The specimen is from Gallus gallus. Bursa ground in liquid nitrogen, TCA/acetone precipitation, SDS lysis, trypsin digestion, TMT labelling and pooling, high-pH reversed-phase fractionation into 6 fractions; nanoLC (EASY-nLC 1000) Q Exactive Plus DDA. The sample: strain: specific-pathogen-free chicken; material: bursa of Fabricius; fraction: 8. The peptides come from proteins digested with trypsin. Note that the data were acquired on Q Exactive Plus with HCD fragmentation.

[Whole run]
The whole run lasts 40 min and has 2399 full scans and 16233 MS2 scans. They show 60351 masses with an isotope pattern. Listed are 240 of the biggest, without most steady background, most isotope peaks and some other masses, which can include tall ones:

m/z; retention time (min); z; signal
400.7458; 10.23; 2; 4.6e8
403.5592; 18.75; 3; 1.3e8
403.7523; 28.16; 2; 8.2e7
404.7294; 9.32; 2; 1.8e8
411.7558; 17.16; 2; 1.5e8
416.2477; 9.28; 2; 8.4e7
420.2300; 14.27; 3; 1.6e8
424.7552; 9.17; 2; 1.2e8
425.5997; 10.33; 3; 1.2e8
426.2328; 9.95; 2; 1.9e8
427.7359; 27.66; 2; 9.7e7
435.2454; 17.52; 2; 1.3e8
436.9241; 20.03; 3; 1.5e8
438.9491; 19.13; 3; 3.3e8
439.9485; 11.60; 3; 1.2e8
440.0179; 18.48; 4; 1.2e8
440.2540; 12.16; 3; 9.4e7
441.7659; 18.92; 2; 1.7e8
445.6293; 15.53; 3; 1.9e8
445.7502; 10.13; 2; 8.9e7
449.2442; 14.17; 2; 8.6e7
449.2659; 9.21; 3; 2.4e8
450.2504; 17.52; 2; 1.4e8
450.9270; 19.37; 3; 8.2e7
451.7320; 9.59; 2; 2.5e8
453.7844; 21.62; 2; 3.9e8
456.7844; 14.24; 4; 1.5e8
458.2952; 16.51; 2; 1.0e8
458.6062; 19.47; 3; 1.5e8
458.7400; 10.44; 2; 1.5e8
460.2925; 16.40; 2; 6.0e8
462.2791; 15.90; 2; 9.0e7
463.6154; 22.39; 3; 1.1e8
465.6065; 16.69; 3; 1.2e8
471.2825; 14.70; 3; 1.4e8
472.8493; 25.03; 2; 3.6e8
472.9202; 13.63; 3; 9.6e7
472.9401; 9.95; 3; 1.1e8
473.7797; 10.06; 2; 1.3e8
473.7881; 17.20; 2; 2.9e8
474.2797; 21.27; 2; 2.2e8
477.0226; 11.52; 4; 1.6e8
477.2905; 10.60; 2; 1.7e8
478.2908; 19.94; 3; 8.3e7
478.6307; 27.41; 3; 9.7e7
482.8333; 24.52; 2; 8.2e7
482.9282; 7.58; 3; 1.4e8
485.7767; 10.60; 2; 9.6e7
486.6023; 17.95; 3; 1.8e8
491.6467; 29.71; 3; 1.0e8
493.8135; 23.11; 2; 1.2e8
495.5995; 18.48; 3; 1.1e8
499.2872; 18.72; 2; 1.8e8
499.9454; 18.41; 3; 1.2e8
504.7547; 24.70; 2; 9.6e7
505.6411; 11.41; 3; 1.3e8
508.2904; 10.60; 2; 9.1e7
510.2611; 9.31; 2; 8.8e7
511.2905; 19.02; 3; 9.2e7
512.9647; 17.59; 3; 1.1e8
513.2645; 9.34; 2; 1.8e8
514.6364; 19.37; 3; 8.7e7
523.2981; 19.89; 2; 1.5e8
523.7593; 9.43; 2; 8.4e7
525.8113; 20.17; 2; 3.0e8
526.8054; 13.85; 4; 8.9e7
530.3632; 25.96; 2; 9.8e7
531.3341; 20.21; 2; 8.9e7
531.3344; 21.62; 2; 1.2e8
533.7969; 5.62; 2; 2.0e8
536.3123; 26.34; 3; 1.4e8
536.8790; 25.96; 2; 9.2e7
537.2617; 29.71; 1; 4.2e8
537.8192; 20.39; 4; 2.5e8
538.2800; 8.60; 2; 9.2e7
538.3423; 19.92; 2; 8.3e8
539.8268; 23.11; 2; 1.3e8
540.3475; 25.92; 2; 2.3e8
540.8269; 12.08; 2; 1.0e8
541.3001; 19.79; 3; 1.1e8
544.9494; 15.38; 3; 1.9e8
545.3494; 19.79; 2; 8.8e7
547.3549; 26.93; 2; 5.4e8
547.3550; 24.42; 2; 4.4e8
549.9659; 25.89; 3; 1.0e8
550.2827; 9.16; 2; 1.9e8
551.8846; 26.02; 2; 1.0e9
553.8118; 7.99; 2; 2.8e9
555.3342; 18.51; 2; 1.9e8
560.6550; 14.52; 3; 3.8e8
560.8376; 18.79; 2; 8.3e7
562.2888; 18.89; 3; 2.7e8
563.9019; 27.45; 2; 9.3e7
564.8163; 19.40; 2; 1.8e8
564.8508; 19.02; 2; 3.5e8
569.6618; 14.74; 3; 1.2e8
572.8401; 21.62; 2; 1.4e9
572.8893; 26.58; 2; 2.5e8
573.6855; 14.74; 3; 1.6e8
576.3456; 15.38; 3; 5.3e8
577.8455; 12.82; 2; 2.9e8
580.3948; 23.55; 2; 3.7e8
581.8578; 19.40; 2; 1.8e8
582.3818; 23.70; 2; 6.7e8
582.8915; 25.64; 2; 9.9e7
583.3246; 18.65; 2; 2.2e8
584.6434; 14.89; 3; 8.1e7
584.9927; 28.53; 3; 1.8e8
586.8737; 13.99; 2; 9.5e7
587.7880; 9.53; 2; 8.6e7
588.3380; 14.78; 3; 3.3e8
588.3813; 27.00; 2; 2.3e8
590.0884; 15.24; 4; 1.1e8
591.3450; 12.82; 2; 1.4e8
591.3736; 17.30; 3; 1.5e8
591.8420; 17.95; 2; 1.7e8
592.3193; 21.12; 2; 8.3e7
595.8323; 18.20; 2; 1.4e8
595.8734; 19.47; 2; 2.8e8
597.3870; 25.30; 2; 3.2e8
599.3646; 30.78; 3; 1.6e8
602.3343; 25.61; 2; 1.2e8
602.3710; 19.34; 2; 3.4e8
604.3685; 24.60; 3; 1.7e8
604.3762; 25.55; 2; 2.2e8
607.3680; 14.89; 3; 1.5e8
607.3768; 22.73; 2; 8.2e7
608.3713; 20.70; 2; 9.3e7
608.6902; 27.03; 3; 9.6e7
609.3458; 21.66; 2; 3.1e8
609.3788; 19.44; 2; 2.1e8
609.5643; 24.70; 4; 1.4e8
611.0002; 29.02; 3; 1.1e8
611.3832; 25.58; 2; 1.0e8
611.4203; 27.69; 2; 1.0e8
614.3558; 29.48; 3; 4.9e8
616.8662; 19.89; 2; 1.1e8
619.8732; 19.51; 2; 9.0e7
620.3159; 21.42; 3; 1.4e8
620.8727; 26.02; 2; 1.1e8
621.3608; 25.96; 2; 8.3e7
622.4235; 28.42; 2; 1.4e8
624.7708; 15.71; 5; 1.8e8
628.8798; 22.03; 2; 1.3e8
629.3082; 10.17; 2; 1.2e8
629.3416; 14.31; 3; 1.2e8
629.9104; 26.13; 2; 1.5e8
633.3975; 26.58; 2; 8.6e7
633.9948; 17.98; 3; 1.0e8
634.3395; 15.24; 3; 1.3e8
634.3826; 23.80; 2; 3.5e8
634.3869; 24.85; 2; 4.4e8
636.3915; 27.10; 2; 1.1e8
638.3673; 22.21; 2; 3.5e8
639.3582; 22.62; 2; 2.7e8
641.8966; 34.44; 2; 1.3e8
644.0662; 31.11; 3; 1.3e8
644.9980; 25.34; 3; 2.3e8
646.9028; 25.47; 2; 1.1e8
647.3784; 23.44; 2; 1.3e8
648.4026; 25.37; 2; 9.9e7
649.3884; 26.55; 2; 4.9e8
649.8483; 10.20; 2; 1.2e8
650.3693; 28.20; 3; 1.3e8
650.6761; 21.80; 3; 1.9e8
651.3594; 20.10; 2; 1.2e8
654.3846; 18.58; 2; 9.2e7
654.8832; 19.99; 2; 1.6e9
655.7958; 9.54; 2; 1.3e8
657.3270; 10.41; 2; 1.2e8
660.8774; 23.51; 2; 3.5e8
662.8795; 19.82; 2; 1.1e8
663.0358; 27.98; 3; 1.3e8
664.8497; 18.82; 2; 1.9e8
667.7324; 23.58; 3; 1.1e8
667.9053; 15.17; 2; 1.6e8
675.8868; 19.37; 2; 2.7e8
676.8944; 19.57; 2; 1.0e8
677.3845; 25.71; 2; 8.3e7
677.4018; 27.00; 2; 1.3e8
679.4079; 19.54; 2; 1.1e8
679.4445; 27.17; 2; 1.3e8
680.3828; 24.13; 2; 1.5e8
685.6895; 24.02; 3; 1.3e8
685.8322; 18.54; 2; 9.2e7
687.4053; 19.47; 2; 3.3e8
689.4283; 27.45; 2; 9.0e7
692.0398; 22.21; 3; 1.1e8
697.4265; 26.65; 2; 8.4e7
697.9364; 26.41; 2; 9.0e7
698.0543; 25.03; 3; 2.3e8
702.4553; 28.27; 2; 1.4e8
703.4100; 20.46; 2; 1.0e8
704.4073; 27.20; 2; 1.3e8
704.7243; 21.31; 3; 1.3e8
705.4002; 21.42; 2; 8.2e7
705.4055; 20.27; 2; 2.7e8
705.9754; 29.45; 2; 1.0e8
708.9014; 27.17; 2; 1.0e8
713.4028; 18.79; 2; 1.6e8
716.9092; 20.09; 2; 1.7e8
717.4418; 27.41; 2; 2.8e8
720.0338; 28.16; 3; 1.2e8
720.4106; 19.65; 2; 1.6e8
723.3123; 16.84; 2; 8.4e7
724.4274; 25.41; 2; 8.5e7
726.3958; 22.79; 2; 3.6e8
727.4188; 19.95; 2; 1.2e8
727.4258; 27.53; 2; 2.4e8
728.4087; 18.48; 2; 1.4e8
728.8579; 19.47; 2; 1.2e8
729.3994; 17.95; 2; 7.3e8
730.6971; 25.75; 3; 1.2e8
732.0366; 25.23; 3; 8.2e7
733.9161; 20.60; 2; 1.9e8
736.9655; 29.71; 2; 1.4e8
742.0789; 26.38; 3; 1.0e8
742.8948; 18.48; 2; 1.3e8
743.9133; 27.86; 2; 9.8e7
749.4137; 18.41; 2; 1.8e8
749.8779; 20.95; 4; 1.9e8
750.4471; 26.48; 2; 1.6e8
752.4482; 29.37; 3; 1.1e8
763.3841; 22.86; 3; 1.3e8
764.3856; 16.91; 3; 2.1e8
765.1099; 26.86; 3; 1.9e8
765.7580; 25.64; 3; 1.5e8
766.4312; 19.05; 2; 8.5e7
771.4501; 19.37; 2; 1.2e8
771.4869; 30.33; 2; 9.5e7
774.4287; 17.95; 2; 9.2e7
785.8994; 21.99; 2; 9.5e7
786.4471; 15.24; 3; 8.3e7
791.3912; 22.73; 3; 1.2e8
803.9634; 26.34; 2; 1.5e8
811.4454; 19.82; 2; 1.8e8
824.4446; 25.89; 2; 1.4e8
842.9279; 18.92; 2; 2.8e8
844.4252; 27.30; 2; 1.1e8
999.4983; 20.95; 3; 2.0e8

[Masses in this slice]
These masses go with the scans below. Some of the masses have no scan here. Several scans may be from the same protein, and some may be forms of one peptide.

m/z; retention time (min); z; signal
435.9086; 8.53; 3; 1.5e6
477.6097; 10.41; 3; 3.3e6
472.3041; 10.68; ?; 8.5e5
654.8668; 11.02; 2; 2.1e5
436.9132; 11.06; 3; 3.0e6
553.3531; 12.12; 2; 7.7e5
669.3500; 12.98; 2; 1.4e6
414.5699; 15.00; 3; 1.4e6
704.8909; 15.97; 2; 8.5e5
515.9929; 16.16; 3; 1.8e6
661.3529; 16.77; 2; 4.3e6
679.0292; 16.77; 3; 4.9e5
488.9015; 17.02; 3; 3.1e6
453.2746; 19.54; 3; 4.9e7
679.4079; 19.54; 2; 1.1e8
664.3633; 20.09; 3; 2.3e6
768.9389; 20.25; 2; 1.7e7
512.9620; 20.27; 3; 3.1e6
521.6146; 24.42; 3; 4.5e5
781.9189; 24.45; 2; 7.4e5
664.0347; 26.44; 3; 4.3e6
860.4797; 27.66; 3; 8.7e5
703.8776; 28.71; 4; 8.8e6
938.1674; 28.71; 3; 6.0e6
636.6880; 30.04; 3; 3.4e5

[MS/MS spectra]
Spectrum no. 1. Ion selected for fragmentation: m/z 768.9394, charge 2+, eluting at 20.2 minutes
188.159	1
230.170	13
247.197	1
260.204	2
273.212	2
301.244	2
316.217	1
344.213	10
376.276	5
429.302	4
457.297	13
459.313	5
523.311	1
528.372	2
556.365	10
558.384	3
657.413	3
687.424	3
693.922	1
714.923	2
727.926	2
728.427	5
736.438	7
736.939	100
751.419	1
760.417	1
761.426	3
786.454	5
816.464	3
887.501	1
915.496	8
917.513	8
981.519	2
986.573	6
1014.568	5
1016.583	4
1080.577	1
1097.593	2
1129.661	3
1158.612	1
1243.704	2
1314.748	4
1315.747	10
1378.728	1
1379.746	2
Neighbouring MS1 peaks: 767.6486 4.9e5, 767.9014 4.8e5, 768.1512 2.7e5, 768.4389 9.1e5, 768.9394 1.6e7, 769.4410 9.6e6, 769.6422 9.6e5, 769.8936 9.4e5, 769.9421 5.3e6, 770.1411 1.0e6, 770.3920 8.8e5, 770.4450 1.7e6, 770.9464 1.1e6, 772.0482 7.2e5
Fragment matches:
| m/z | ion |
|---|---|
| 376.276 | y1 |
| 523.311 | y2 |
| 751.419 | y4 |
| 981.519 | y6 |
| 1080.577 | y7 |
| 344.213 | b1 |
| 457.297 | b2 |
| 556.365 | b3 |
| 657.413 | b4 |
| 786.454 | b5 |
| 915.496 | b6 |
| 1014.568 | b7 |
| 459.313 | y2-CH4SO |
| 558.384 | y3-CH4SO |
| 687.424 | y4-CH4SO |
| 816.464 | y5-CH4SO |
| 917.513 | y6-CH4SO |
| 1016.583 | y7-CH4SO |
| 1129.661 | y8-CH4SO |
| 316.217 | a1 |
| 429.302 | a2 |
| 528.372 | a3 |
| 887.501 | a6 |
| 986.573 | a7 |
| 736.939 | prec-CH4SO++ |
| 760.417 | prec-NH3++ |
| 230.170 | whole tag |
Sequence: (+229.16)-NLVTEEVM(+15.99)K(+229.16)
Est. probability: 0.99
Alternatives: n/a
Protein: Glucose-6-phosphate isomerase (GPI, A0A8V0XXA9)

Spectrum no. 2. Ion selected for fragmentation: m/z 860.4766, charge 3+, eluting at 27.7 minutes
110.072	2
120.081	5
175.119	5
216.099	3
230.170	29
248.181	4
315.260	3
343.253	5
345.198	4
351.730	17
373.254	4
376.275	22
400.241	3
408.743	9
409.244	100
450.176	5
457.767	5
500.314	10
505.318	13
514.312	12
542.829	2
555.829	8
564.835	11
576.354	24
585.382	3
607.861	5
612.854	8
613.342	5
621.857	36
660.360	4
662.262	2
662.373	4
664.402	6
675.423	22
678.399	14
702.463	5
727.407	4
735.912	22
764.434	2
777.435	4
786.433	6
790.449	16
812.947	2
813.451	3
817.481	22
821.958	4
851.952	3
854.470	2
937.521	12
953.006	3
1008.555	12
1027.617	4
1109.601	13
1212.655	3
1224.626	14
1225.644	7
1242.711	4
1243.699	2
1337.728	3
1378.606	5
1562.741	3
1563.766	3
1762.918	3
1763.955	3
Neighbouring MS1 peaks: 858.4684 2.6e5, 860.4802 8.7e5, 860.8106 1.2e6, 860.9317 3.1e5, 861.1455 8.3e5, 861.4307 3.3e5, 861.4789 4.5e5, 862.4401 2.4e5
Fragment matches:
| m/z | ion |
|---|---|
| 376.275 | y1 |
| 505.318 | y2 |
| 576.354 | y3 |
| 675.423 | y4 |
| 790.449 | y5 |
| 937.521 | y6 |
| 1008.555 | y7 |
| 1109.601 | y8 |
| 1224.626 | y9 |
| 351.730 | b2++ |
| 817.481 | b3 |
| 409.244 | b3++ |
| 457.767 | b4++ |
| 1027.617 | b5 |
| 514.312 | b5++ |
| 564.835 | b6++ |
| 1242.711 | b7 |
| 621.857 | b7++ |
| 678.399 | b8++ |
| 735.912 | b9++ |
| 786.433 | b10++ |
| 821.958 | b11++ |
| 953.006 | b13++ |
| 660.360 | y10-H2O++ |
| 400.241 | b3-H2O++ |
| 555.829 | b6-H2O++ |
| 612.854 | b7-H2O++ |
| 613.342 | b7-NH3++ |
| 777.435 | b10-H2O++ |
| 812.947 | b11-H2O++ |
| 854.470 | prec-H2O+++ |
| 216.099 | TN internal |
| 120.081 | F immonium |
| 230.170 | whole tag |
| 813.451 | b11-H2O++ isotope |
Sequence: (+229.16)-K(+229.16)DDPLTNLN(+0.98)TAFDVAEK(+229.16)
Est. probability: 0.99
Alternatives: n/a
Protein: Alpha-actinin-1 (ACTN1, P05094)

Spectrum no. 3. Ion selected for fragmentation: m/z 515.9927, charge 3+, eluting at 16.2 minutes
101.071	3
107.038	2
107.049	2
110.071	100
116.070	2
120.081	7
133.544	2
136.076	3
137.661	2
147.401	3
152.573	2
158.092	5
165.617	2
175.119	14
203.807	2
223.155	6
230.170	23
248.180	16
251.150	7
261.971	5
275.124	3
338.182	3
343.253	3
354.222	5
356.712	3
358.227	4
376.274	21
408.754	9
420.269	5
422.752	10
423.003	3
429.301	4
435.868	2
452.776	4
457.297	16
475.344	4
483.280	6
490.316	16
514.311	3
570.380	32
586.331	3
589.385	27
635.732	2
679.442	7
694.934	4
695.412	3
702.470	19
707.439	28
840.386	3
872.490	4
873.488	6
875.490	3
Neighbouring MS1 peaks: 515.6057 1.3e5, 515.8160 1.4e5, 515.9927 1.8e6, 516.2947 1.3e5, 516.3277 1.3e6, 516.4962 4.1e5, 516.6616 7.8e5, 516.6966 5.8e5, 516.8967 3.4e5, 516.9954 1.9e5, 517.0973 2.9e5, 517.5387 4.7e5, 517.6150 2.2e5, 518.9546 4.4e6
Fragment matches:
| m/z | ion |
|---|---|
| 376.274 | y1 |
| 490.316 | y2 |
| 589.385 | y3 |
| 702.470 | y4 |
| 420.269 | y5++ |
| 358.227 | b2 |
| 457.297 | b3 |
| 570.380 | b4 |
| 707.439 | b5 |
| 354.222 | b5++ |
| 422.752 | b6++ |
| 429.301 | a3 |
| 679.442 | a5 |
| 223.155 | LH-CO internal |
| 251.150 | LH internal |
| 275.124 | HH internal |
| 110.071 | H immonium |
| 230.170 | whole tag |
Sequence: (+229.16)-GAVLHHLVNK(+229.16)
Est. probability: 0.99
Alternatives: n/a
Protein: Chromosome alignment-maintaining phosphoprotein 1 (CHAMP1, A0A8V0YM97)

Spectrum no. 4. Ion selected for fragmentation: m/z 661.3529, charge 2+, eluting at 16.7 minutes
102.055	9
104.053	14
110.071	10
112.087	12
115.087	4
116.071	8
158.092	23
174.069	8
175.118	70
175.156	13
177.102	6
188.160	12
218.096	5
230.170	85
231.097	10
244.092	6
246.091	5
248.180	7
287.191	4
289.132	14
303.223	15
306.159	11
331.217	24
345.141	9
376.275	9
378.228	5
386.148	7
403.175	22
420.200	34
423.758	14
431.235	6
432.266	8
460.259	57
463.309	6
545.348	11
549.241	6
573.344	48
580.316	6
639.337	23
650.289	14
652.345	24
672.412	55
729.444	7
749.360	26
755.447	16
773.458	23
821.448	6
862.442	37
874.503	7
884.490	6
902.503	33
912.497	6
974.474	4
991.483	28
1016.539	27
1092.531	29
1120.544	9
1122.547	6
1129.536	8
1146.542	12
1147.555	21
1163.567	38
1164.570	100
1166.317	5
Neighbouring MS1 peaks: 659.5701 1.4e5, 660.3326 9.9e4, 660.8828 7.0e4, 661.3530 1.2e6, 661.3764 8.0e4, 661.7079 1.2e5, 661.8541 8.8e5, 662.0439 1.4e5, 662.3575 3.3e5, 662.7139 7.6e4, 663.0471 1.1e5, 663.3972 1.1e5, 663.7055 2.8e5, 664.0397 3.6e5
Fragment matches:
| m/z | ion |
|---|---|
| 175.118 | y1 |
| 306.159 | y2 |
| 420.200 | y3 |
| 549.241 | y4 |
| 650.289 | y5 |
| 749.360 | y6 |
| 862.442 | y7 |
| 991.483 | y8 |
| 331.217 | b1 |
| 460.259 | b2 |
| 573.344 | b3 |
| 672.412 | b4 |
| 773.458 | b5 |
| 902.503 | b6 |
| 1016.539 | b7 |
| 158.092 | y1-NH3 |
| 289.132 | y2-NH3 |
| 403.175 | y3-NH3 |
| 755.447 | b5-H2O |
| 884.490 | b6-H2O |
| 303.223 | a1 |
| 432.266 | a2 |
| 545.348 | a3 |
| 874.503 | a6 |
| 652.345 | prec-H2O++ |
| 218.096 | NM-CO internal |
| 231.097 | TE internal |
| 244.092 | EN internal |
| 246.091 | NM internal |
| 345.141 | TEN internal |
| 102.055 | E immonium |
| 104.053 | M immonium |
| 112.087 | R-NH3 immonium |
| 230.170 | whole tag |
Sequence: (+229.16)-TEIVTENMR
Est. probability: 0.99
Alternatives: n/a
Protein: WASH complex subunit 3 (CCDC53, A0A8V0YD47)

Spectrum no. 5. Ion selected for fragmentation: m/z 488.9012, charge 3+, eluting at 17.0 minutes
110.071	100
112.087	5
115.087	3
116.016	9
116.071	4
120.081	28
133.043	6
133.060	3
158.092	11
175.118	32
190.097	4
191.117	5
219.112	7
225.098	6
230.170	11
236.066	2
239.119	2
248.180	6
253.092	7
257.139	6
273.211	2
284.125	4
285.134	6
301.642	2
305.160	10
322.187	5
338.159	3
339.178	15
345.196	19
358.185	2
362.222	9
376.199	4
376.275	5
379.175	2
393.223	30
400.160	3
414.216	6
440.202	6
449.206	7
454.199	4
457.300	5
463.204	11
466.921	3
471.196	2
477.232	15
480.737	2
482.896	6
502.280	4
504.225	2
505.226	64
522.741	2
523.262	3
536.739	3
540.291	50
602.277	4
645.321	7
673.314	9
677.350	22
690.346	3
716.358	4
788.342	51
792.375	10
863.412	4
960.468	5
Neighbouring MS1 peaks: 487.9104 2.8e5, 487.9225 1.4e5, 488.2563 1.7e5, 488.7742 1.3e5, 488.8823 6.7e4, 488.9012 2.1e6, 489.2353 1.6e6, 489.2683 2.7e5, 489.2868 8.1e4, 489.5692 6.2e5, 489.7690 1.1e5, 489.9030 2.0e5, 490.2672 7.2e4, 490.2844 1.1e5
Fragment matches:
| m/z | ion |
|---|---|
| 175.118 | y1 |
| 322.187 | y2 |
| 393.223 | y3 |
| 540.291 | y4 |
| 677.350 | y5 |
| 339.178 | y5++ |
| 792.375 | y6 |
| 863.412 | y7 |
| 960.468 | y8 |
| 480.737 | y8++ |
| 345.196 | b1 |
| 505.226 | b2 |
| 602.277 | b3 |
| 673.314 | b4 |
| 788.342 | b5 |
| 463.204 | b6++ |
| 536.739 | b7++ |
| 158.092 | y1-NH3 |
| 305.160 | y2-NH3 |
| 376.199 | y3-NH3 |
| 523.262 | y4-NH3 |
| 454.199 | b6-H2O++ |
| 477.232 | a2 |
| 645.321 | a4 |
| 482.896 | prec-H2O+++ |
| 191.117 | FA-CO internal |
| 219.112 | FA internal |
| 225.098 | DH-CO internal |
| 253.092 | DH internal |
| 257.139 | HF-CO internal |
| 284.125 | PAD internal |
| 285.134 | HF internal |
| 400.160 | DHF internal |
| 471.196 | ADHF internal |
| 110.071 | H immonium |
| 112.087 | R-NH3 immonium |
| 120.081 | F immonium |
| 133.043 | C(cam) immonium |
| 230.170 | whole tag |
Sequence: (+229.16)-DC(+57.02)PADHFAFR
Est. probability: 0.99
Alternatives: n/a
Protein: FAM3 metabolism regulating signaling molecule D (FAM3D, A0A8V0ZGJ7)

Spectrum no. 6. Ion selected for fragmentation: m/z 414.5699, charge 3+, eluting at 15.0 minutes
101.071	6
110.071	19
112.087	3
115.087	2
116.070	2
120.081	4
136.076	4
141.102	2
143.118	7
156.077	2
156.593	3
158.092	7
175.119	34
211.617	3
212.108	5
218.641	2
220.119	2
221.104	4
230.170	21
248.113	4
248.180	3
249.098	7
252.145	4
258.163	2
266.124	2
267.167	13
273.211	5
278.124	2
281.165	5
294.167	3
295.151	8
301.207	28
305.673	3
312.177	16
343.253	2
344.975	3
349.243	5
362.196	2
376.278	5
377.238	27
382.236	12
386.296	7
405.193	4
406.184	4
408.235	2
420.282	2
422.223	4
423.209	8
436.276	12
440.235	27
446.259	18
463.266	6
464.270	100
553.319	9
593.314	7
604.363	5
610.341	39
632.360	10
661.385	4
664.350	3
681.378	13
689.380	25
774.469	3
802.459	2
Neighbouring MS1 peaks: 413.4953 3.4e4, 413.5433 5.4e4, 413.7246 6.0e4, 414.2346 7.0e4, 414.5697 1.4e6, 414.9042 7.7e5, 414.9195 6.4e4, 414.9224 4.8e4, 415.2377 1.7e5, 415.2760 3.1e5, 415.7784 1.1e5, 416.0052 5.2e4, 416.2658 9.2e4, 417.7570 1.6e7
Fragment matches:
| m/z | ion |
|---|---|
| 175.119 | y1 |
| 312.177 | y2 |
| 156.593 | y2++ |
| 440.235 | y3 |
| 553.319 | y4 |
| 610.341 | y5 |
| 305.673 | y5++ |
| 681.378 | y6 |
| 377.238 | b1 |
| 464.270 | b2 |
| 632.360 | b4 |
| 689.380 | b5 |
| 802.459 | b6 |
| 158.092 | y1-NH3 |
| 294.167 | y2-H2O |
| 295.151 | y2-NH3 |
| 422.223 | y3-H2O |
| 423.209 | y3-NH3 |
| 212.108 | y3-NH3++ |
| 593.314 | y5-NH3 |
| 664.350 | y6-NH3 |
| 446.259 | b2-H2O |
| 349.243 | a1 |
| 436.276 | a2 |
| 604.363 | a4 |
| 661.385 | a5 |
| 774.469 | a6 |
| 266.124 | QH internal |
| 101.071 | Q immonium |
| 110.071 | H immonium |
| 112.087 | R-NH3 immonium |
| 120.081 | F immonium |
| 230.170 | whole tag |
Sequence: (+229.16)-FSPAGLQHR
Est. probability: 0.99
Alternatives: n/a
Protein: Centrosomal protein 350 (CEP350, A0A8V0Y6V7)

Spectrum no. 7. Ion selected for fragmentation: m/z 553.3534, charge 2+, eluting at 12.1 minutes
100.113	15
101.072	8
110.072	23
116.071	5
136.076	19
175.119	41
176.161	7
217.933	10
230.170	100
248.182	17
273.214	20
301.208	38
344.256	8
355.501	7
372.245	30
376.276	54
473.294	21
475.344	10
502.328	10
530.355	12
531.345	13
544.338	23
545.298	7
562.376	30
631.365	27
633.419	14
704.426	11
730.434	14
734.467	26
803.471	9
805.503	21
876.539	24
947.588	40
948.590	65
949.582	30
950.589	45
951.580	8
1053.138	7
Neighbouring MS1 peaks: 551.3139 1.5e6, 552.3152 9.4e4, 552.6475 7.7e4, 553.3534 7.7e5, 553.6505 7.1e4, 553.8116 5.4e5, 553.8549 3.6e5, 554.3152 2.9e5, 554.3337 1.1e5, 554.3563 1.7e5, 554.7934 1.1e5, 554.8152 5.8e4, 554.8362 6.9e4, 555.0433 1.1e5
Fragment matches:
| m/z | ion |
|---|---|
| 376.276 | y1 |
| 475.344 | y2 |
| 562.376 | y3 |
| 633.419 | y4 |
| 734.467 | y5 |
| 805.503 | y6 |
| 301.208 | b1 |
| 372.245 | b2 |
| 473.294 | b3 |
| 544.338 | b4 |
| 631.365 | b5 |
| 730.434 | b6 |
| 273.214 | a1 |
| 344.256 | a2 |
| 230.170 | whole tag |
Sequence: (+229.16)-AATASVK(+229.16)
Est. probability: 0.90
Alternatives: (+229.16)-AATTGVK(+229.16) (0.05)
Protein: ATP5E synthase (ATP5E, A0A8V0YNP2)

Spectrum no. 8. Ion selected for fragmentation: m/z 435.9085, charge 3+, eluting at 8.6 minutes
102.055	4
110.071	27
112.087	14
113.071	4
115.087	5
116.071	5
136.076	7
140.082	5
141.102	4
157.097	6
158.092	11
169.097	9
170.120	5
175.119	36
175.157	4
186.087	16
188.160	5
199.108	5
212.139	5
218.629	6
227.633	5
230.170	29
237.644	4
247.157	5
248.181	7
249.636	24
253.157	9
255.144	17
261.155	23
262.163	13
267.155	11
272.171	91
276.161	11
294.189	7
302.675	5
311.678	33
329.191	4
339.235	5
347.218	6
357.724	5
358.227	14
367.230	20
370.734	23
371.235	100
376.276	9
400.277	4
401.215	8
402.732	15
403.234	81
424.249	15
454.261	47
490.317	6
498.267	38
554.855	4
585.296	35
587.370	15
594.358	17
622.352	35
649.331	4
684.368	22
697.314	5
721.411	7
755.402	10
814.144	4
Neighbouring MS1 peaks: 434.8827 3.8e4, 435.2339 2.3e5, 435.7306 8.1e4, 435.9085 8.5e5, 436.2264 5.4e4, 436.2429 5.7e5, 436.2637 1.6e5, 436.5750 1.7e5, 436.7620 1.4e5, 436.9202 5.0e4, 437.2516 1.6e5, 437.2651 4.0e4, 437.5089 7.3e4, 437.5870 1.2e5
Fragment matches:
| m/z | ion |
|---|---|
| 175.119 | y1 |
| 272.171 | y2 |
| 401.215 | y3 |
| 498.267 | y4 |
| 249.636 | y4++ |
| 585.296 | y5 |
| 684.368 | y6 |
| 755.402 | y7 |
| 367.230 | b1 |
| 454.261 | b2 |
| 227.633 | b2++ |
| 276.161 | b3++ |
| 622.352 | b4 |
| 311.678 | b4++ |
| 721.411 | b5 |
| 158.092 | y1-NH3 |
| 255.144 | y2-NH3 |
| 218.629 | b2-H2O++ |
| 267.155 | b3-H2O++ |
| 302.675 | b4-H2O++ |
| 339.235 | a1 |
| 594.358 | a4 |
| 141.102 | PA-CO internal |
| 169.097 | PA internal |
| 102.055 | E immonium |
| 110.071 | H immonium |
| 112.087 | R-NH3 immonium |
| 230.170 | whole tag |
Sequence: (+229.16)-HSPAVSPEPR
Est. probability: 0.99
Alternatives: n/a
Protein: Chromosome alignment-maintaining phosphoprotein 1 (CHAMP1, A0A8V0YM97)

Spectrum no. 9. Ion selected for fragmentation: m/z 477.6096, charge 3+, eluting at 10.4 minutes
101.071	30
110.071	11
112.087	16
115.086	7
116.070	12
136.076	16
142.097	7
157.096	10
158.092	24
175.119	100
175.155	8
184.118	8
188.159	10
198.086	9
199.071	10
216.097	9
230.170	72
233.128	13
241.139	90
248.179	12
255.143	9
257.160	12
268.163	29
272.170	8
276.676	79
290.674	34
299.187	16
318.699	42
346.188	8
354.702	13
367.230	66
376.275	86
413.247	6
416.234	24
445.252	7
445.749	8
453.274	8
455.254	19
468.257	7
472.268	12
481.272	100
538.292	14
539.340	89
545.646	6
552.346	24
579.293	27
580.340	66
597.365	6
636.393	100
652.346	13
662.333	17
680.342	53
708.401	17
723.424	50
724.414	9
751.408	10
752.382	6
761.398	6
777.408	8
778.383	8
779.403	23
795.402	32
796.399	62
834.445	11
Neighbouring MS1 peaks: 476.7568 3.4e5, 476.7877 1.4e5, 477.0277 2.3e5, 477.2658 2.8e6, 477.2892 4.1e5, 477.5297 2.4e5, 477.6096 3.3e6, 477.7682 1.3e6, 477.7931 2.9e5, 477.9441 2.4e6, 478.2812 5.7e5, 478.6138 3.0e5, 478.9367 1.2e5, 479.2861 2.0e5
Fragment matches:
| m/z | ion |
|---|---|
| 376.275 | y1 |
| 539.340 | y2 |
| 636.393 | y3 |
| 318.699 | y3++ |
| 723.424 | y4 |
| 367.230 | b1 |
| 184.118 | b1++ |
| 481.272 | b2 |
| 241.139 | b2++ |
| 580.340 | b3 |
| 290.674 | b3++ |
| 708.401 | b4 |
| 354.702 | b4++ |
| 346.188 | b4-NH3++ |
| 453.274 | a2 |
| 552.346 | a3 |
| 198.086 | QS-H2O internal |
| 216.097 | QS internal |
| 101.071 | Q immonium |
| 110.071 | H immonium |
| 136.076 | Y immonium |
| 230.170 | whole tag |
Sequence: (+229.16)-HNVQSPYK(+229.16)
Est. probability: 0.99
Alternatives: n/a
Protein: Chromosome alignment-maintaining phosphoprotein 1 (CHAMP1, A0A8V0YM97)

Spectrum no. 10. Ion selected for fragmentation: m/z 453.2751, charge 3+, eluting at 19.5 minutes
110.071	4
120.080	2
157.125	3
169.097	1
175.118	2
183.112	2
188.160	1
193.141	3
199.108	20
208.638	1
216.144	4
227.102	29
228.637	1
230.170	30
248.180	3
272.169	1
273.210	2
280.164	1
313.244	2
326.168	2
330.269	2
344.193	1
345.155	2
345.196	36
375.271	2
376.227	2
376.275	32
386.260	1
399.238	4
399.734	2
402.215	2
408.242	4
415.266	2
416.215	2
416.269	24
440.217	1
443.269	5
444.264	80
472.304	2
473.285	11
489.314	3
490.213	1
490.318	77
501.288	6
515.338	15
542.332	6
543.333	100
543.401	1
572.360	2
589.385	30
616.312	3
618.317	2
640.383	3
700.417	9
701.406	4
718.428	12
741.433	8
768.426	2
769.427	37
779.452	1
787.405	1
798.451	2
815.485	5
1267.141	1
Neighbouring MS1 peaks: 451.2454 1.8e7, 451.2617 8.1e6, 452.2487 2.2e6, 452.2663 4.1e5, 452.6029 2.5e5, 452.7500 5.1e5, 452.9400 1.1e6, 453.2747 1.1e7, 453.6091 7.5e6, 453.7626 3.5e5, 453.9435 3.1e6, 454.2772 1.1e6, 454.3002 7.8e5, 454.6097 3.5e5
Fragment matches:
| m/z | ion |
|---|---|
| 376.275 | y1 |
| 490.318 | y2 |
| 589.385 | y3 |
| 718.428 | y4 |
| 815.485 | y5 |
| 408.242 | y5++ |
| 345.196 | b1 |
| 444.264 | b2 |
| 543.333 | b3 |
| 640.383 | b4 |
| 769.427 | b5 |
| 472.304 | y2-H2O |
| 572.360 | y3-NH3 |
| 700.417 | y4-H2O |
| 701.406 | y4-NH3 |
| 798.451 | y5-NH3 |
| 399.238 | y5-H2O++ |
| 399.734 | y5-NH3++ |
| 416.269 | a2 |
| 515.338 | a3 |
| 741.433 | a5 |
| 199.108 | PE-CO internal |
| 227.102 | PE internal |
| 326.168 | VPE internal |
| 230.170 | whole tag |
Sequence: (+229.16)-DVVPEVNK(+229.16)
Est. probability: 0.99
Alternatives: n/a
Protein: Glucose-6-phosphate isomerase (GPI, A0A8V0XXA9)

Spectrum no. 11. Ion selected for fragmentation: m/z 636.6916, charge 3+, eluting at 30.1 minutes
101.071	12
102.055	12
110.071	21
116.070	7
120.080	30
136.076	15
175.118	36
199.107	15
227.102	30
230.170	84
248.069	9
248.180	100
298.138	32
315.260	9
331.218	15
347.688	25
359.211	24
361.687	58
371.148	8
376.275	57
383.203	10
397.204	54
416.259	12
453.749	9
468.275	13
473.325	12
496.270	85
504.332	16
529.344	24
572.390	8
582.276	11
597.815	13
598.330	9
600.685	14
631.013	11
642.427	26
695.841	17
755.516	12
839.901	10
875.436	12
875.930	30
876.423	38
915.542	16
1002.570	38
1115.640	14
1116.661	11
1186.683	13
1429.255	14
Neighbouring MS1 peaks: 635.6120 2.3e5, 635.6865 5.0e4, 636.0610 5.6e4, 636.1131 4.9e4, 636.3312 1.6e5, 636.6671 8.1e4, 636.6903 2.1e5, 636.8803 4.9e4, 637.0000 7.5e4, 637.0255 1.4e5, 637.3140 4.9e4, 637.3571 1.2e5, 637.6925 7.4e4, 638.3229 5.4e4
Fragment matches:
| m/z | ion |
|---|---|
| 175.118 | y1 |
| 416.259 | y3 |
| 529.344 | y4 |
| 642.427 | y5 |
| 755.516 | y6 |
| 915.542 | y7 |
| 1002.570 | y8 |
| 1186.683 | y10 |
| 359.211 | b1 |
| 496.270 | b2 |
| 361.687 | b4++ |
| 397.204 | b5++ |
| 453.749 | b6++ |
| 331.218 | a1 |
| 468.275 | a2 |
| 631.013 | prec-NH3+++ |
| 199.107 | PE-CO internal |
| 227.102 | PE internal |
| 248.069 | SC(+57.02) internal |
| 298.138 | PEA internal |
| 101.071 | Q immonium |
| 102.055 | E immonium |
| 110.071 | H immonium |
| 230.170 | whole tag |
Sequence: (+229.16)-EHPEALSC(+57.02)LLLQLR
Est. probability: 0.99
Alternatives: n/a
Protein: Integrator complex subunit 3 (INTS3, A0A8V1AI04)

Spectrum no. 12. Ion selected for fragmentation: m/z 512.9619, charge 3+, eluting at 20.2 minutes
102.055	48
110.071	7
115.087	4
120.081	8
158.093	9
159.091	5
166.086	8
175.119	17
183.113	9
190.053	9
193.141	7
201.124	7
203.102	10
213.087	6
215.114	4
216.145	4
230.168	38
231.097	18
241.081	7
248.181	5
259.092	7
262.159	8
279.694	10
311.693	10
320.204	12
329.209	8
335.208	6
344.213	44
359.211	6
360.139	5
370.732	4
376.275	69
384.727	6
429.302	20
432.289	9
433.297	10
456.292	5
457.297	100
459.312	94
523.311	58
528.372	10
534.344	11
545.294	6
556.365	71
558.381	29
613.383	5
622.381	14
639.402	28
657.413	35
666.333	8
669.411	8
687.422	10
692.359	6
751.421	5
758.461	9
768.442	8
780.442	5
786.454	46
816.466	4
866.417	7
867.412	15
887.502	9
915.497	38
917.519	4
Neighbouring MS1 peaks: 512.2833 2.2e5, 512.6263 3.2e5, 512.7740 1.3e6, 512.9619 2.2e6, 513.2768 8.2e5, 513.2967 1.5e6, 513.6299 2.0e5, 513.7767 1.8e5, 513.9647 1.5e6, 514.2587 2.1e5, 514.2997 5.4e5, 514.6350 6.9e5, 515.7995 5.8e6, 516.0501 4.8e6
The same neutral mass as scan 1, at another charge and at about the same time. Shared peaks include that scan's b2, b3, b4, b5, b6, y1, y2 and y4.
Fragment matches:
| m/z | ion |
|---|---|
| 376.275 | y1 |
| 523.311 | y2 |
| 262.159 | y2++ |
| 622.381 | y3 |
| 311.693 | y3++ |
| 751.421 | y4 |
| 344.213 | b1 |
| 457.297 | b2 |
| 556.365 | b3 |
| 657.413 | b4 |
| 786.454 | b5 |
| 915.497 | b6 |
| 459.312 | y2-CH4SO |
| 558.381 | y3-CH4SO |
| 279.694 | y3-CH4SO++ |
| 687.422 | y4-CH4SO |
| 816.466 | y5-CH4SO |
| 917.519 | y6-CH4SO |
| 639.402 | b4-H2O |
| 768.442 | b5-H2O |
| 429.302 | a2 |
| 528.372 | a3 |
| 758.461 | a5 |
| 887.502 | a6 |
| 183.113 | VT-H2O internal |
| 201.124 | VT internal |
| 203.102 | TE-CO internal |
| 213.087 | TE-H2O internal |
| 231.097 | TE internal |
| 241.081 | EE-H2O internal |
| 259.092 | EE internal |
| 360.139 | TEE internal |
| 102.055 | E immonium |
| 230.168 | whole tag |
Sequence: (+229.16)-NLVTEEVM(+15.99)K(+229.16)
Est. probability: 0.99
Alternatives: n/a
Protein: Glucose-6-phosphate isomerase (GPI, A0A8V0XXA9)

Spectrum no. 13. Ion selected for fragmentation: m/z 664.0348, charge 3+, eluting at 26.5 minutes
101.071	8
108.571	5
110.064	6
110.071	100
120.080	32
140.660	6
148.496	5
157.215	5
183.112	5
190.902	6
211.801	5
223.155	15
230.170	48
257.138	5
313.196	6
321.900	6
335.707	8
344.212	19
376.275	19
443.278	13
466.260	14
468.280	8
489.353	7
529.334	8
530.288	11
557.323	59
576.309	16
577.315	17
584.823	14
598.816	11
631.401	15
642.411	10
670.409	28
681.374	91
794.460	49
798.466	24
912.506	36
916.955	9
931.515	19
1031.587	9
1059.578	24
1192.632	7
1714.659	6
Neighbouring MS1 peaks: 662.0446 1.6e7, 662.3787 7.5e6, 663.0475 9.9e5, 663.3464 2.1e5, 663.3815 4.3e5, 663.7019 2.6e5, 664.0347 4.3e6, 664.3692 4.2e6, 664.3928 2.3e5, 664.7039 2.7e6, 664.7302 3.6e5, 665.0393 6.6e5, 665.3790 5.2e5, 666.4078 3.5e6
Fragment matches:
| m/z | ion |
|---|---|
| 376.275 | y1 |
| 681.374 | y3 |
| 794.460 | y4 |
| 931.515 | y5 |
| 466.260 | y5++ |
| 1192.632 | y7 |
| 344.212 | b1 |
| 443.278 | b2 |
| 557.323 | b3 |
| 670.409 | b4 |
| 798.466 | b5 |
| 912.506 | b6 |
| 1059.578 | b7 |
| 598.816 | b8++ |
| 577.315 | y2-NH3 |
| 529.334 | a3 |
| 642.411 | a4 |
| 1031.587 | a7 |
| 101.071 | Q immonium |
| 110.071 | H immonium |
| 120.080 | F immonium |
| 230.170 | whole tag |
Sequence: (+229.16)-NVNIQNFHISW(+31.99)K(+229.16)
Est. probability: 0.45
Alternatives: (+229.16)-NVNIQNFHLSW(+31.99)K(+229.16) (0.45)
Protein: Alpha-actinin-1 (ACTN1, P05094) (or a close relative)

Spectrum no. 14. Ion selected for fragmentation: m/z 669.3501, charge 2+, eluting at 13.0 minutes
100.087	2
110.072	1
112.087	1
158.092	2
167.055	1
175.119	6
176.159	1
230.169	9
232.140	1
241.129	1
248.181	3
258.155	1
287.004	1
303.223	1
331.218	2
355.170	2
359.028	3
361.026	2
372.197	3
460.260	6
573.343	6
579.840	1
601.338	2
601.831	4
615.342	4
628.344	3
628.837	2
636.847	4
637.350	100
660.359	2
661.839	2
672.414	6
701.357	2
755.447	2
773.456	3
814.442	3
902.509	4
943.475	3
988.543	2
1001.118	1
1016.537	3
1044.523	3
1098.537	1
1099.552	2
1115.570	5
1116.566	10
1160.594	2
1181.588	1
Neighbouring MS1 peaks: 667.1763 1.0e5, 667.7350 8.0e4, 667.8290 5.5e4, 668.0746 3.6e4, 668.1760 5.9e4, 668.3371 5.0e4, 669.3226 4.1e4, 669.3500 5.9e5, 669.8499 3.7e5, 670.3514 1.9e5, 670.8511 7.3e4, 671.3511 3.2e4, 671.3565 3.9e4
Against scan 4, this peptide measures about 15.99 Da heavier. Recurring here: that scan's b1, b2, b3, b4, b5, b6, b7 and y1.
Fragment matches:
| m/z | ion |
|---|---|
| 175.119 | y1 |
| 331.218 | b1 |
| 460.260 | b2 |
| 573.343 | b3 |
| 672.414 | b4 |
| 773.456 | b5 |
| 902.509 | b6 |
| 1016.537 | b7 |
| 158.092 | y1-NH3 |
| 258.155 | y2-CH4SO |
| 372.197 | y3-CH4SO |
| 701.357 | y6-CH4SO |
| 814.442 | y7-CH4SO |
| 755.447 | b5-H2O |
| 303.223 | a1 |
| 988.543 | a7 |
| 637.350 | prec-CH4SO++ |
| 112.087 | R-NH3 immonium |
| 230.169 | whole tag |
Sequence: (+229.16)-TEIVTENM(+15.99)R
Est. probability: 0.99
Alternatives: n/a
Protein: WASH complex subunit 3 (CCDC53, A0A8V0YD47)

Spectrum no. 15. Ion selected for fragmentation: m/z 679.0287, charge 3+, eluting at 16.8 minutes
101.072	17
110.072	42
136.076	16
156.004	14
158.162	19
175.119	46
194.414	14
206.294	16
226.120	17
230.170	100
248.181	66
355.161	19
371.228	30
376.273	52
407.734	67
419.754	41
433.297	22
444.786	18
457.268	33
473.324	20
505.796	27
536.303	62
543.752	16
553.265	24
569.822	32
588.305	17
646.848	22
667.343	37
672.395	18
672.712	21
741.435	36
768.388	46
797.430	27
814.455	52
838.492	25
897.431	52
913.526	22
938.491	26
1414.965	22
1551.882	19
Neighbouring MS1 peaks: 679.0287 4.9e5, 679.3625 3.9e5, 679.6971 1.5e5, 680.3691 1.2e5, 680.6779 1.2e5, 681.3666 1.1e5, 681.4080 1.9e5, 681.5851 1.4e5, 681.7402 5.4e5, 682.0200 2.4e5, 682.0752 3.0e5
Fragment matches:
| m/z | ion |
|---|---|
| 376.273 | y1 |
| 536.303 | y2 |
| 667.343 | y3 |
| 768.388 | y4 |
| 897.431 | y5 |
| 814.455 | b5 |
| 407.734 | b5++ |
| 913.526 | b6 |
| 457.268 | b6++ |
| 505.796 | b7++ |
| 569.822 | b8++ |
| 553.265 | y7-NH3++ |
| 797.430 | b5-NH3 |
| 355.161 | PQE internal |
| 101.072 | Q immonium |
| 230.170 | whole tag |
Sequence: (+229.16)-REAVEVPQETMC(+57.02)K(+229.16)
Est. probability: 0.99
Alternatives: n/a
Protein: Centrosomal protein 350 (CEP350, A0A8V0Y6V7)

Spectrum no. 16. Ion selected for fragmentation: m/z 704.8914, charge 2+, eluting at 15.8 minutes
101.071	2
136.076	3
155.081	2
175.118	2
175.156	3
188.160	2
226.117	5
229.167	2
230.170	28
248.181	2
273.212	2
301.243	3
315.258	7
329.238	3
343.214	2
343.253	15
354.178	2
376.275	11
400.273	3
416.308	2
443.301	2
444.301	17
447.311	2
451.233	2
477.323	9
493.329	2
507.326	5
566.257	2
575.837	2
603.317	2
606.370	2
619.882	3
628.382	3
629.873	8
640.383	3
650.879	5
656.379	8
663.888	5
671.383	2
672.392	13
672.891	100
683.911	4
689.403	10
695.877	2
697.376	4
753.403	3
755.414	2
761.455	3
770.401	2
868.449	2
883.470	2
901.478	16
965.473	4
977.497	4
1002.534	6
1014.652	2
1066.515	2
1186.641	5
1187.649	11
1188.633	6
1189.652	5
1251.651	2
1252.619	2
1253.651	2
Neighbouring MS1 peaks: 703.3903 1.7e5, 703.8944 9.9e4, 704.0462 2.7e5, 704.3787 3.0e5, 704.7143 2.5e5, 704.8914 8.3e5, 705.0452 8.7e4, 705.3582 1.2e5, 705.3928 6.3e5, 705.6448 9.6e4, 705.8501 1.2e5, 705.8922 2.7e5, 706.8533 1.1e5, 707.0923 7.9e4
Fragment matches:
| m/z | ion |
|---|---|
| 376.275 | y1 |
| 477.323 | y2 |
| 606.370 | y3 |
| 753.403 | y4 |
| 965.473 | y6 |
| 1066.515 | y7 |
| 343.253 | b1 |
| 444.301 | b2 |
| 656.379 | b4 |
| 689.403 | y4-CH4SO |
| 901.478 | y6-CH4SO |
| 1002.534 | y7-CH4SO |
| 315.258 | a1 |
| 416.308 | a2 |
| 628.382 | a4 |
| 672.891 | prec-CH4SO++ |
| 695.877 | prec-H2O++ |
| 230.170 | whole tag |
Sequence: (+229.16)-LTPDM(+15.99)ETK(+229.16)
Est. probability: 0.99
Alternatives: n/a
Protein: Integrator complex subunit 3 (INTS3, A0A8V1AI04)

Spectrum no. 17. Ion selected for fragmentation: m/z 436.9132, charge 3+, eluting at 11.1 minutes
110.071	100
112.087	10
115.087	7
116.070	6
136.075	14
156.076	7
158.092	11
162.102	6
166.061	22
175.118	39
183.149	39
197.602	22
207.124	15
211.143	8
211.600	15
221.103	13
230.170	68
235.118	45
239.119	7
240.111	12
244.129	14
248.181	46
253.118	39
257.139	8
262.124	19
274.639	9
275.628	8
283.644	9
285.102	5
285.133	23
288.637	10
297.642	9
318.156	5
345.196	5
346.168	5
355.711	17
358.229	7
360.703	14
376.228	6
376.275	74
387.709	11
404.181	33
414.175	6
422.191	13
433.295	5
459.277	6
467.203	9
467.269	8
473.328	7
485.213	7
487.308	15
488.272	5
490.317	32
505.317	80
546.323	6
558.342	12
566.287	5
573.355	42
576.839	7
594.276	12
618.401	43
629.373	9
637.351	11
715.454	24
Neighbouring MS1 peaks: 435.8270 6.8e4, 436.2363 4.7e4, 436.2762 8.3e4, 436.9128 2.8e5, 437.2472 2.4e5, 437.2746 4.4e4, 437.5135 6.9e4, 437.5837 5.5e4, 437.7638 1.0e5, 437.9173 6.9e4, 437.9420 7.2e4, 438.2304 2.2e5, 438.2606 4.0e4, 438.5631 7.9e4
Fragment matches:
| m/z | ion |
|---|---|
| 376.275 | y1 |
| 505.317 | y2 |
| 618.401 | y3 |
| 715.454 | y4 |
| 358.229 | y4++ |
| 285.133 | b2 |
| 422.191 | b3 |
| 211.600 | b3++ |
| 262.124 | b4++ |
| 594.276 | b5 |
| 297.642 | b5++ |
| 346.168 | b6++ |
| 487.308 | y2-H2O |
| 404.181 | b3-H2O |
| 253.118 | b4-H2O++ |
| 288.637 | b5-H2O++ |
| 257.139 | a2 |
| 183.149 | PL-CO internal |
| 211.143 | PL internal |
| 110.071 | H immonium |
| 230.170 | whole tag |
Sequence: HFHTAPLEK(+229.16)
Est. probability: 0.99
Alternatives: n/a
Protein: Glucose-6-phosphate isomerase (GPI, A0A8V0XXA9)

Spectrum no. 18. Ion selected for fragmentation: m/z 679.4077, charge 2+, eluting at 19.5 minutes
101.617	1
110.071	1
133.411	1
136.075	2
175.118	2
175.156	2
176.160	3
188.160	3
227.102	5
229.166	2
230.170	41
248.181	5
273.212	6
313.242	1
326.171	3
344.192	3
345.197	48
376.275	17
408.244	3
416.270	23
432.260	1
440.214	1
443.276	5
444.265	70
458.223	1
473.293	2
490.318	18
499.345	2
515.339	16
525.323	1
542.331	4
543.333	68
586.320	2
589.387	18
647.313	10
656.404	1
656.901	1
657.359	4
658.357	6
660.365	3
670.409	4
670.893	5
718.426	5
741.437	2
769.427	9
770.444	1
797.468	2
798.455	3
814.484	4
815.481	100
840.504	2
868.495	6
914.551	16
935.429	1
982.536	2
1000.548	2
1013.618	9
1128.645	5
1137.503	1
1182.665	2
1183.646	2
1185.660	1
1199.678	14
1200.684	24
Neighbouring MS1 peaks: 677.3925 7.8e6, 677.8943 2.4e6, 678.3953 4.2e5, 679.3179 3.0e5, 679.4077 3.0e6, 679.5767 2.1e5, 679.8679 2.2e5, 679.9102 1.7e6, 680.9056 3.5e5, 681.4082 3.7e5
Same neutral mass as scan 10, at another charge and at about the same time. The peaks in common include scan 10's b3, b5, y1, y2, y3, y4, y5 and y5++.
Fragment matches:
| m/z | ion |
|---|---|
| 376.275 | y1 |
| 490.318 | y2 |
| 589.387 | y3 |
| 718.426 | y4 |
| 815.481 | y5 |
| 408.244 | y5++ |
| 914.551 | y6 |
| 1013.618 | y7 |
| 345.197 | b1 |
| 444.265 | b2 |
| 543.333 | b3 |
| 769.427 | b5 |
| 868.495 | b6 |
| 982.536 | b7 |
| 473.293 | y2-NH3 |
| 797.468 | y5-H2O |
| 798.455 | y5-NH3 |
| 525.323 | b3-H2O |
| 416.270 | a2 |
| 515.339 | a3 |
| 741.437 | a5 |
| 840.504 | a6 |
| 670.409 | prec-H2O++ |
| 670.893 | prec-NH3++ |
| 227.102 | PE internal |
| 326.171 | VPE internal |
| 440.214 | PEVN internal |
| 230.170 | whole tag |
Sequence: (+229.16)-DVVPEVNK(+229.16)
Est. probability: 0.99
Alternatives: n/a
Protein: Glucose-6-phosphate isomerase (GPI, A0A8V0XXA9)

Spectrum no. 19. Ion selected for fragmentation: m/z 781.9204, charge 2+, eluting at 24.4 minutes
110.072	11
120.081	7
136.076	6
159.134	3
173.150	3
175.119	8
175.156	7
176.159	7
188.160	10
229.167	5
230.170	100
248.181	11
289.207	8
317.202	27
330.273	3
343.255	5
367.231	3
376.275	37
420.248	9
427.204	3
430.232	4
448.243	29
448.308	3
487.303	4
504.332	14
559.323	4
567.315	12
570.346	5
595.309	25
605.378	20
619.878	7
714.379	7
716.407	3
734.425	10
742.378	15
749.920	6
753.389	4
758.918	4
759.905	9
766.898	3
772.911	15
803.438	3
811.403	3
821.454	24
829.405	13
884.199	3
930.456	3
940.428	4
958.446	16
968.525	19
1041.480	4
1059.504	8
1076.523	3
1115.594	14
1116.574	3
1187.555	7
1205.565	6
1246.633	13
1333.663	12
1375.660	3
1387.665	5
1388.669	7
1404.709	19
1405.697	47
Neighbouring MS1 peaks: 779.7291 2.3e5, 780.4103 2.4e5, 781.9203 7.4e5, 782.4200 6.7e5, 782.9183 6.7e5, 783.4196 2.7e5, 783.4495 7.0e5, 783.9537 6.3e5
Fragment matches:
| m/z | ion |
|---|---|
| 376.275 | y1 |
| 504.332 | y2 |
| 605.378 | y3 |
| 734.425 | y4 |
| 821.454 | y5 |
| 968.525 | y6 |
| 1115.594 | y7 |
| 1246.633 | y8 |
| 317.202 | b1 |
| 448.243 | b2 |
| 595.309 | b3 |
| 742.378 | b4 |
| 829.405 | b5 |
| 958.446 | b6 |
| 1059.504 | b7 |
| 1187.555 | b8 |
| 487.303 | y2-NH3 |
| 716.407 | y4-H2O |
| 803.438 | y5-H2O |
| 430.232 | b2-H2O |
| 811.403 | b5-H2O |
| 940.428 | b6-H2O |
| 1041.480 | b7-H2O |
| 289.207 | a1 |
| 420.248 | a2 |
| 567.315 | a3 |
| 714.379 | a4 |
| 930.456 | a6 |
| 772.911 | prec-H2O++ |
| 120.081 | F immonium |
| 230.170 | whole tag |
Sequence: (+229.16)-SMFFSETQK(+229.16)
Est. probability: 0.99
Alternatives: n/a
Protein: Chromosome alignment-maintaining phosphoprotein 1 (CHAMP1, A0A8V0YM97)

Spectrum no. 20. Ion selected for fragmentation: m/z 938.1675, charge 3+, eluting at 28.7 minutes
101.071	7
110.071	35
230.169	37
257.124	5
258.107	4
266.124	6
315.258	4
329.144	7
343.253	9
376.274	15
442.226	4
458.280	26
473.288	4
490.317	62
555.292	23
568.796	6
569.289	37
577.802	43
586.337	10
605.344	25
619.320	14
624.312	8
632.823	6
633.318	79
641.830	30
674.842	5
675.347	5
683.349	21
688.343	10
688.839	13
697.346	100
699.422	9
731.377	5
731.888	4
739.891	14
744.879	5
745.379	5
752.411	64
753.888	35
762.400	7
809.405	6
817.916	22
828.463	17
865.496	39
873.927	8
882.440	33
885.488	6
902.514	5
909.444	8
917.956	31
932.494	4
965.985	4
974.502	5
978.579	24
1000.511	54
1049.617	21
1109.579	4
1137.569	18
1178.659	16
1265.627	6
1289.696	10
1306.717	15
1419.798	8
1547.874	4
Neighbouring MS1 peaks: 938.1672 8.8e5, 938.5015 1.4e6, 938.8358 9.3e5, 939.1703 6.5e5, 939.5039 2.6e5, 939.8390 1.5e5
Fragment matches:
| m/z | ion |
|---|---|
| 376.274 | y1 |
| 490.317 | y2 |
| 605.344 | y3 |
| 752.411 | y4 |
| 865.496 | y5 |
| 978.579 | y6 |
| 1049.617 | y7 |
| 1178.659 | y8 |
| 1306.717 | y9 |
| 1419.798 | y10 |
| 343.253 | b1 |
| 458.280 | b2 |
| 586.337 | b3 |
| 699.422 | b4 |
| 828.463 | b5 |
| 885.488 | b6 |
| 1000.511 | b7 |
| 1137.569 | b8 |
| 569.289 | b8++ |
| 1265.627 | b9 |
| 633.318 | b9++ |
| 697.346 | b10++ |
| 753.888 | b11++ |
| 817.916 | b12++ |
| 882.440 | b13++ |
| 917.956 | b14++ |
| 974.502 | b15++ |
| 473.288 | y2-NH3 |
| 1289.696 | y9-NH3 |
| 624.312 | b9-H2O++ |
| 688.343 | b10-H2O++ |
| 688.839 | b10-NH3++ |
| 744.879 | b11-H2O++ |
| 745.379 | b11-NH3++ |
| 809.405 | b12-NH3++ |
| 873.927 | b13-NH3++ |
| 909.444 | b14-NH3++ |
| 965.985 | b15-NH3++ |
| 315.258 | a1 |
| 1109.579 | a8 |
| 932.494 | prec-NH3+++ |
| 257.124 | QQ internal |
| 258.107 | QE internal |
| 266.124 | HQ internal |
| 329.144 | QEA internal |
| 442.226 | IQEA internal |
| 101.071 | Q immonium |
| 110.071 | H immonium |
| 230.169 | whole tag |
Sequence: (+229.16)-IDQLEGDHQQIQEALIFDNK(+229.16)
Est. probability: 0.99
Alternatives: n/a
Protein: Alpha-actinin-1 (ACTN1, P05094)

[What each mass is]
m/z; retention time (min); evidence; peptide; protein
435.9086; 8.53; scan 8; (+229.16)-HSPAVSPEPR; CHAMP1
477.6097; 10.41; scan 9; (+229.16)-HNVQSPYK(+229.16); CHAMP1
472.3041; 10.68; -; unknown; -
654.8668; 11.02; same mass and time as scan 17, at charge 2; HFHTAPLEK(+229.16); GPI
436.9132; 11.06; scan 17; HFHTAPLEK(+229.16); GPI
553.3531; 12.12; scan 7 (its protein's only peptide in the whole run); (+229.16)-AATASVK(+229.16); ATP5E (rests on one peptide)
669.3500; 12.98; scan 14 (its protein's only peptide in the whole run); (+229.16)-TEIVTENM(+15.99)R; CCDC53 (rests on one peptide)
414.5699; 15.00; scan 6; (+229.16)-FSPAGLQHR; CEP350
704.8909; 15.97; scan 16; (+229.16)-LTPDM(+15.99)ETK(+229.16); INTS3
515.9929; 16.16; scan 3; (+229.16)-GAVLHHLVNK(+229.16); CHAMP1
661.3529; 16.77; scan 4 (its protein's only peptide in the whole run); (+229.16)-TEIVTENMR; CCDC53 (rests on one peptide)
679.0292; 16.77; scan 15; (+229.16)-REAVEVPQETMC(+57.02)K(+229.16); CEP350
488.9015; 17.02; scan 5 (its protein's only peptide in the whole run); (+229.16)-DC(+57.02)PADHFAFR; FAM3D (rests on one peptide)
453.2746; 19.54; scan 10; (+229.16)-DVVPEVNK(+229.16); GPI
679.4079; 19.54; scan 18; (+229.16)-DVVPEVNK(+229.16); GPI
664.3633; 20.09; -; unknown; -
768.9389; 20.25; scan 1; (+229.16)-NLVTEEVM(+15.99)K(+229.16); GPI
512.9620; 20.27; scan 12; (+229.16)-NLVTEEVM(+15.99)K(+229.16); GPI
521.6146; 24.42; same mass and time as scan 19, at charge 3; (+229.16)-SMFFSETQK(+229.16); CHAMP1
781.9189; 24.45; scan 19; (+229.16)-SMFFSETQK(+229.16); CHAMP1
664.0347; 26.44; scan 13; (+229.16)-NVNIQNFHISW(+31.99)K(+229.16) (I or L uncertain); ACTN1 (or a close relative)
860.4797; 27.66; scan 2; (+229.16)-K(+229.16)DDPLTNLN(+0.98)TAFDVAEK(+229.16); ACTN1
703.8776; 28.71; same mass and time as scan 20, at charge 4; (+229.16)-IDQLEGDHQQIQEALIFDNK(+229.16); ACTN1
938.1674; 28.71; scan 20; (+229.16)-IDQLEGDHQQIQEALIFDNK(+229.16); ACTN1
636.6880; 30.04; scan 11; (+229.16)-EHPEALSC(+57.02)LLLQLR; INTS3

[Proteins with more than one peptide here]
- Scans 1, 10, 12, 17 and 18: 3 peptides of Glucose-6-phosphate isomerase (GPI, A0A8V0XXA9). These scans cover residues 57-65, 116-123 and 308-316 of its 556 residues.
- Scans 2, 13 and 20: 3 peptides of Alpha-actinin-1 (ACTN1, P05094). These scans cover residues 164-175, 199-215 and 686-705 of its 893 residues. 1 of the peptides could also come from a close relative.
- Scans 3, 8, 9 and 19: 4 peptides of Chromosome alignment-maintaining phosphoprotein 1 (CHAMP1, A0A8V0YM97). These scans cover residues 239-248, 493-501 and 860-877 of its 948 residues.
- Scans 6 and 15: 2 peptides of Centrosomal protein 350 (CEP350, A0A8V0Y6V7). These scans cover residues 1316-1324 and 1417-1429 of its 3173 residues.
- Scans 11 and 16: 2 peptides of Integrator complex subunit 3 (INTS3, A0A8V1AI04). These scans cover residues 287-294 and 854-867 of its 1039 residues.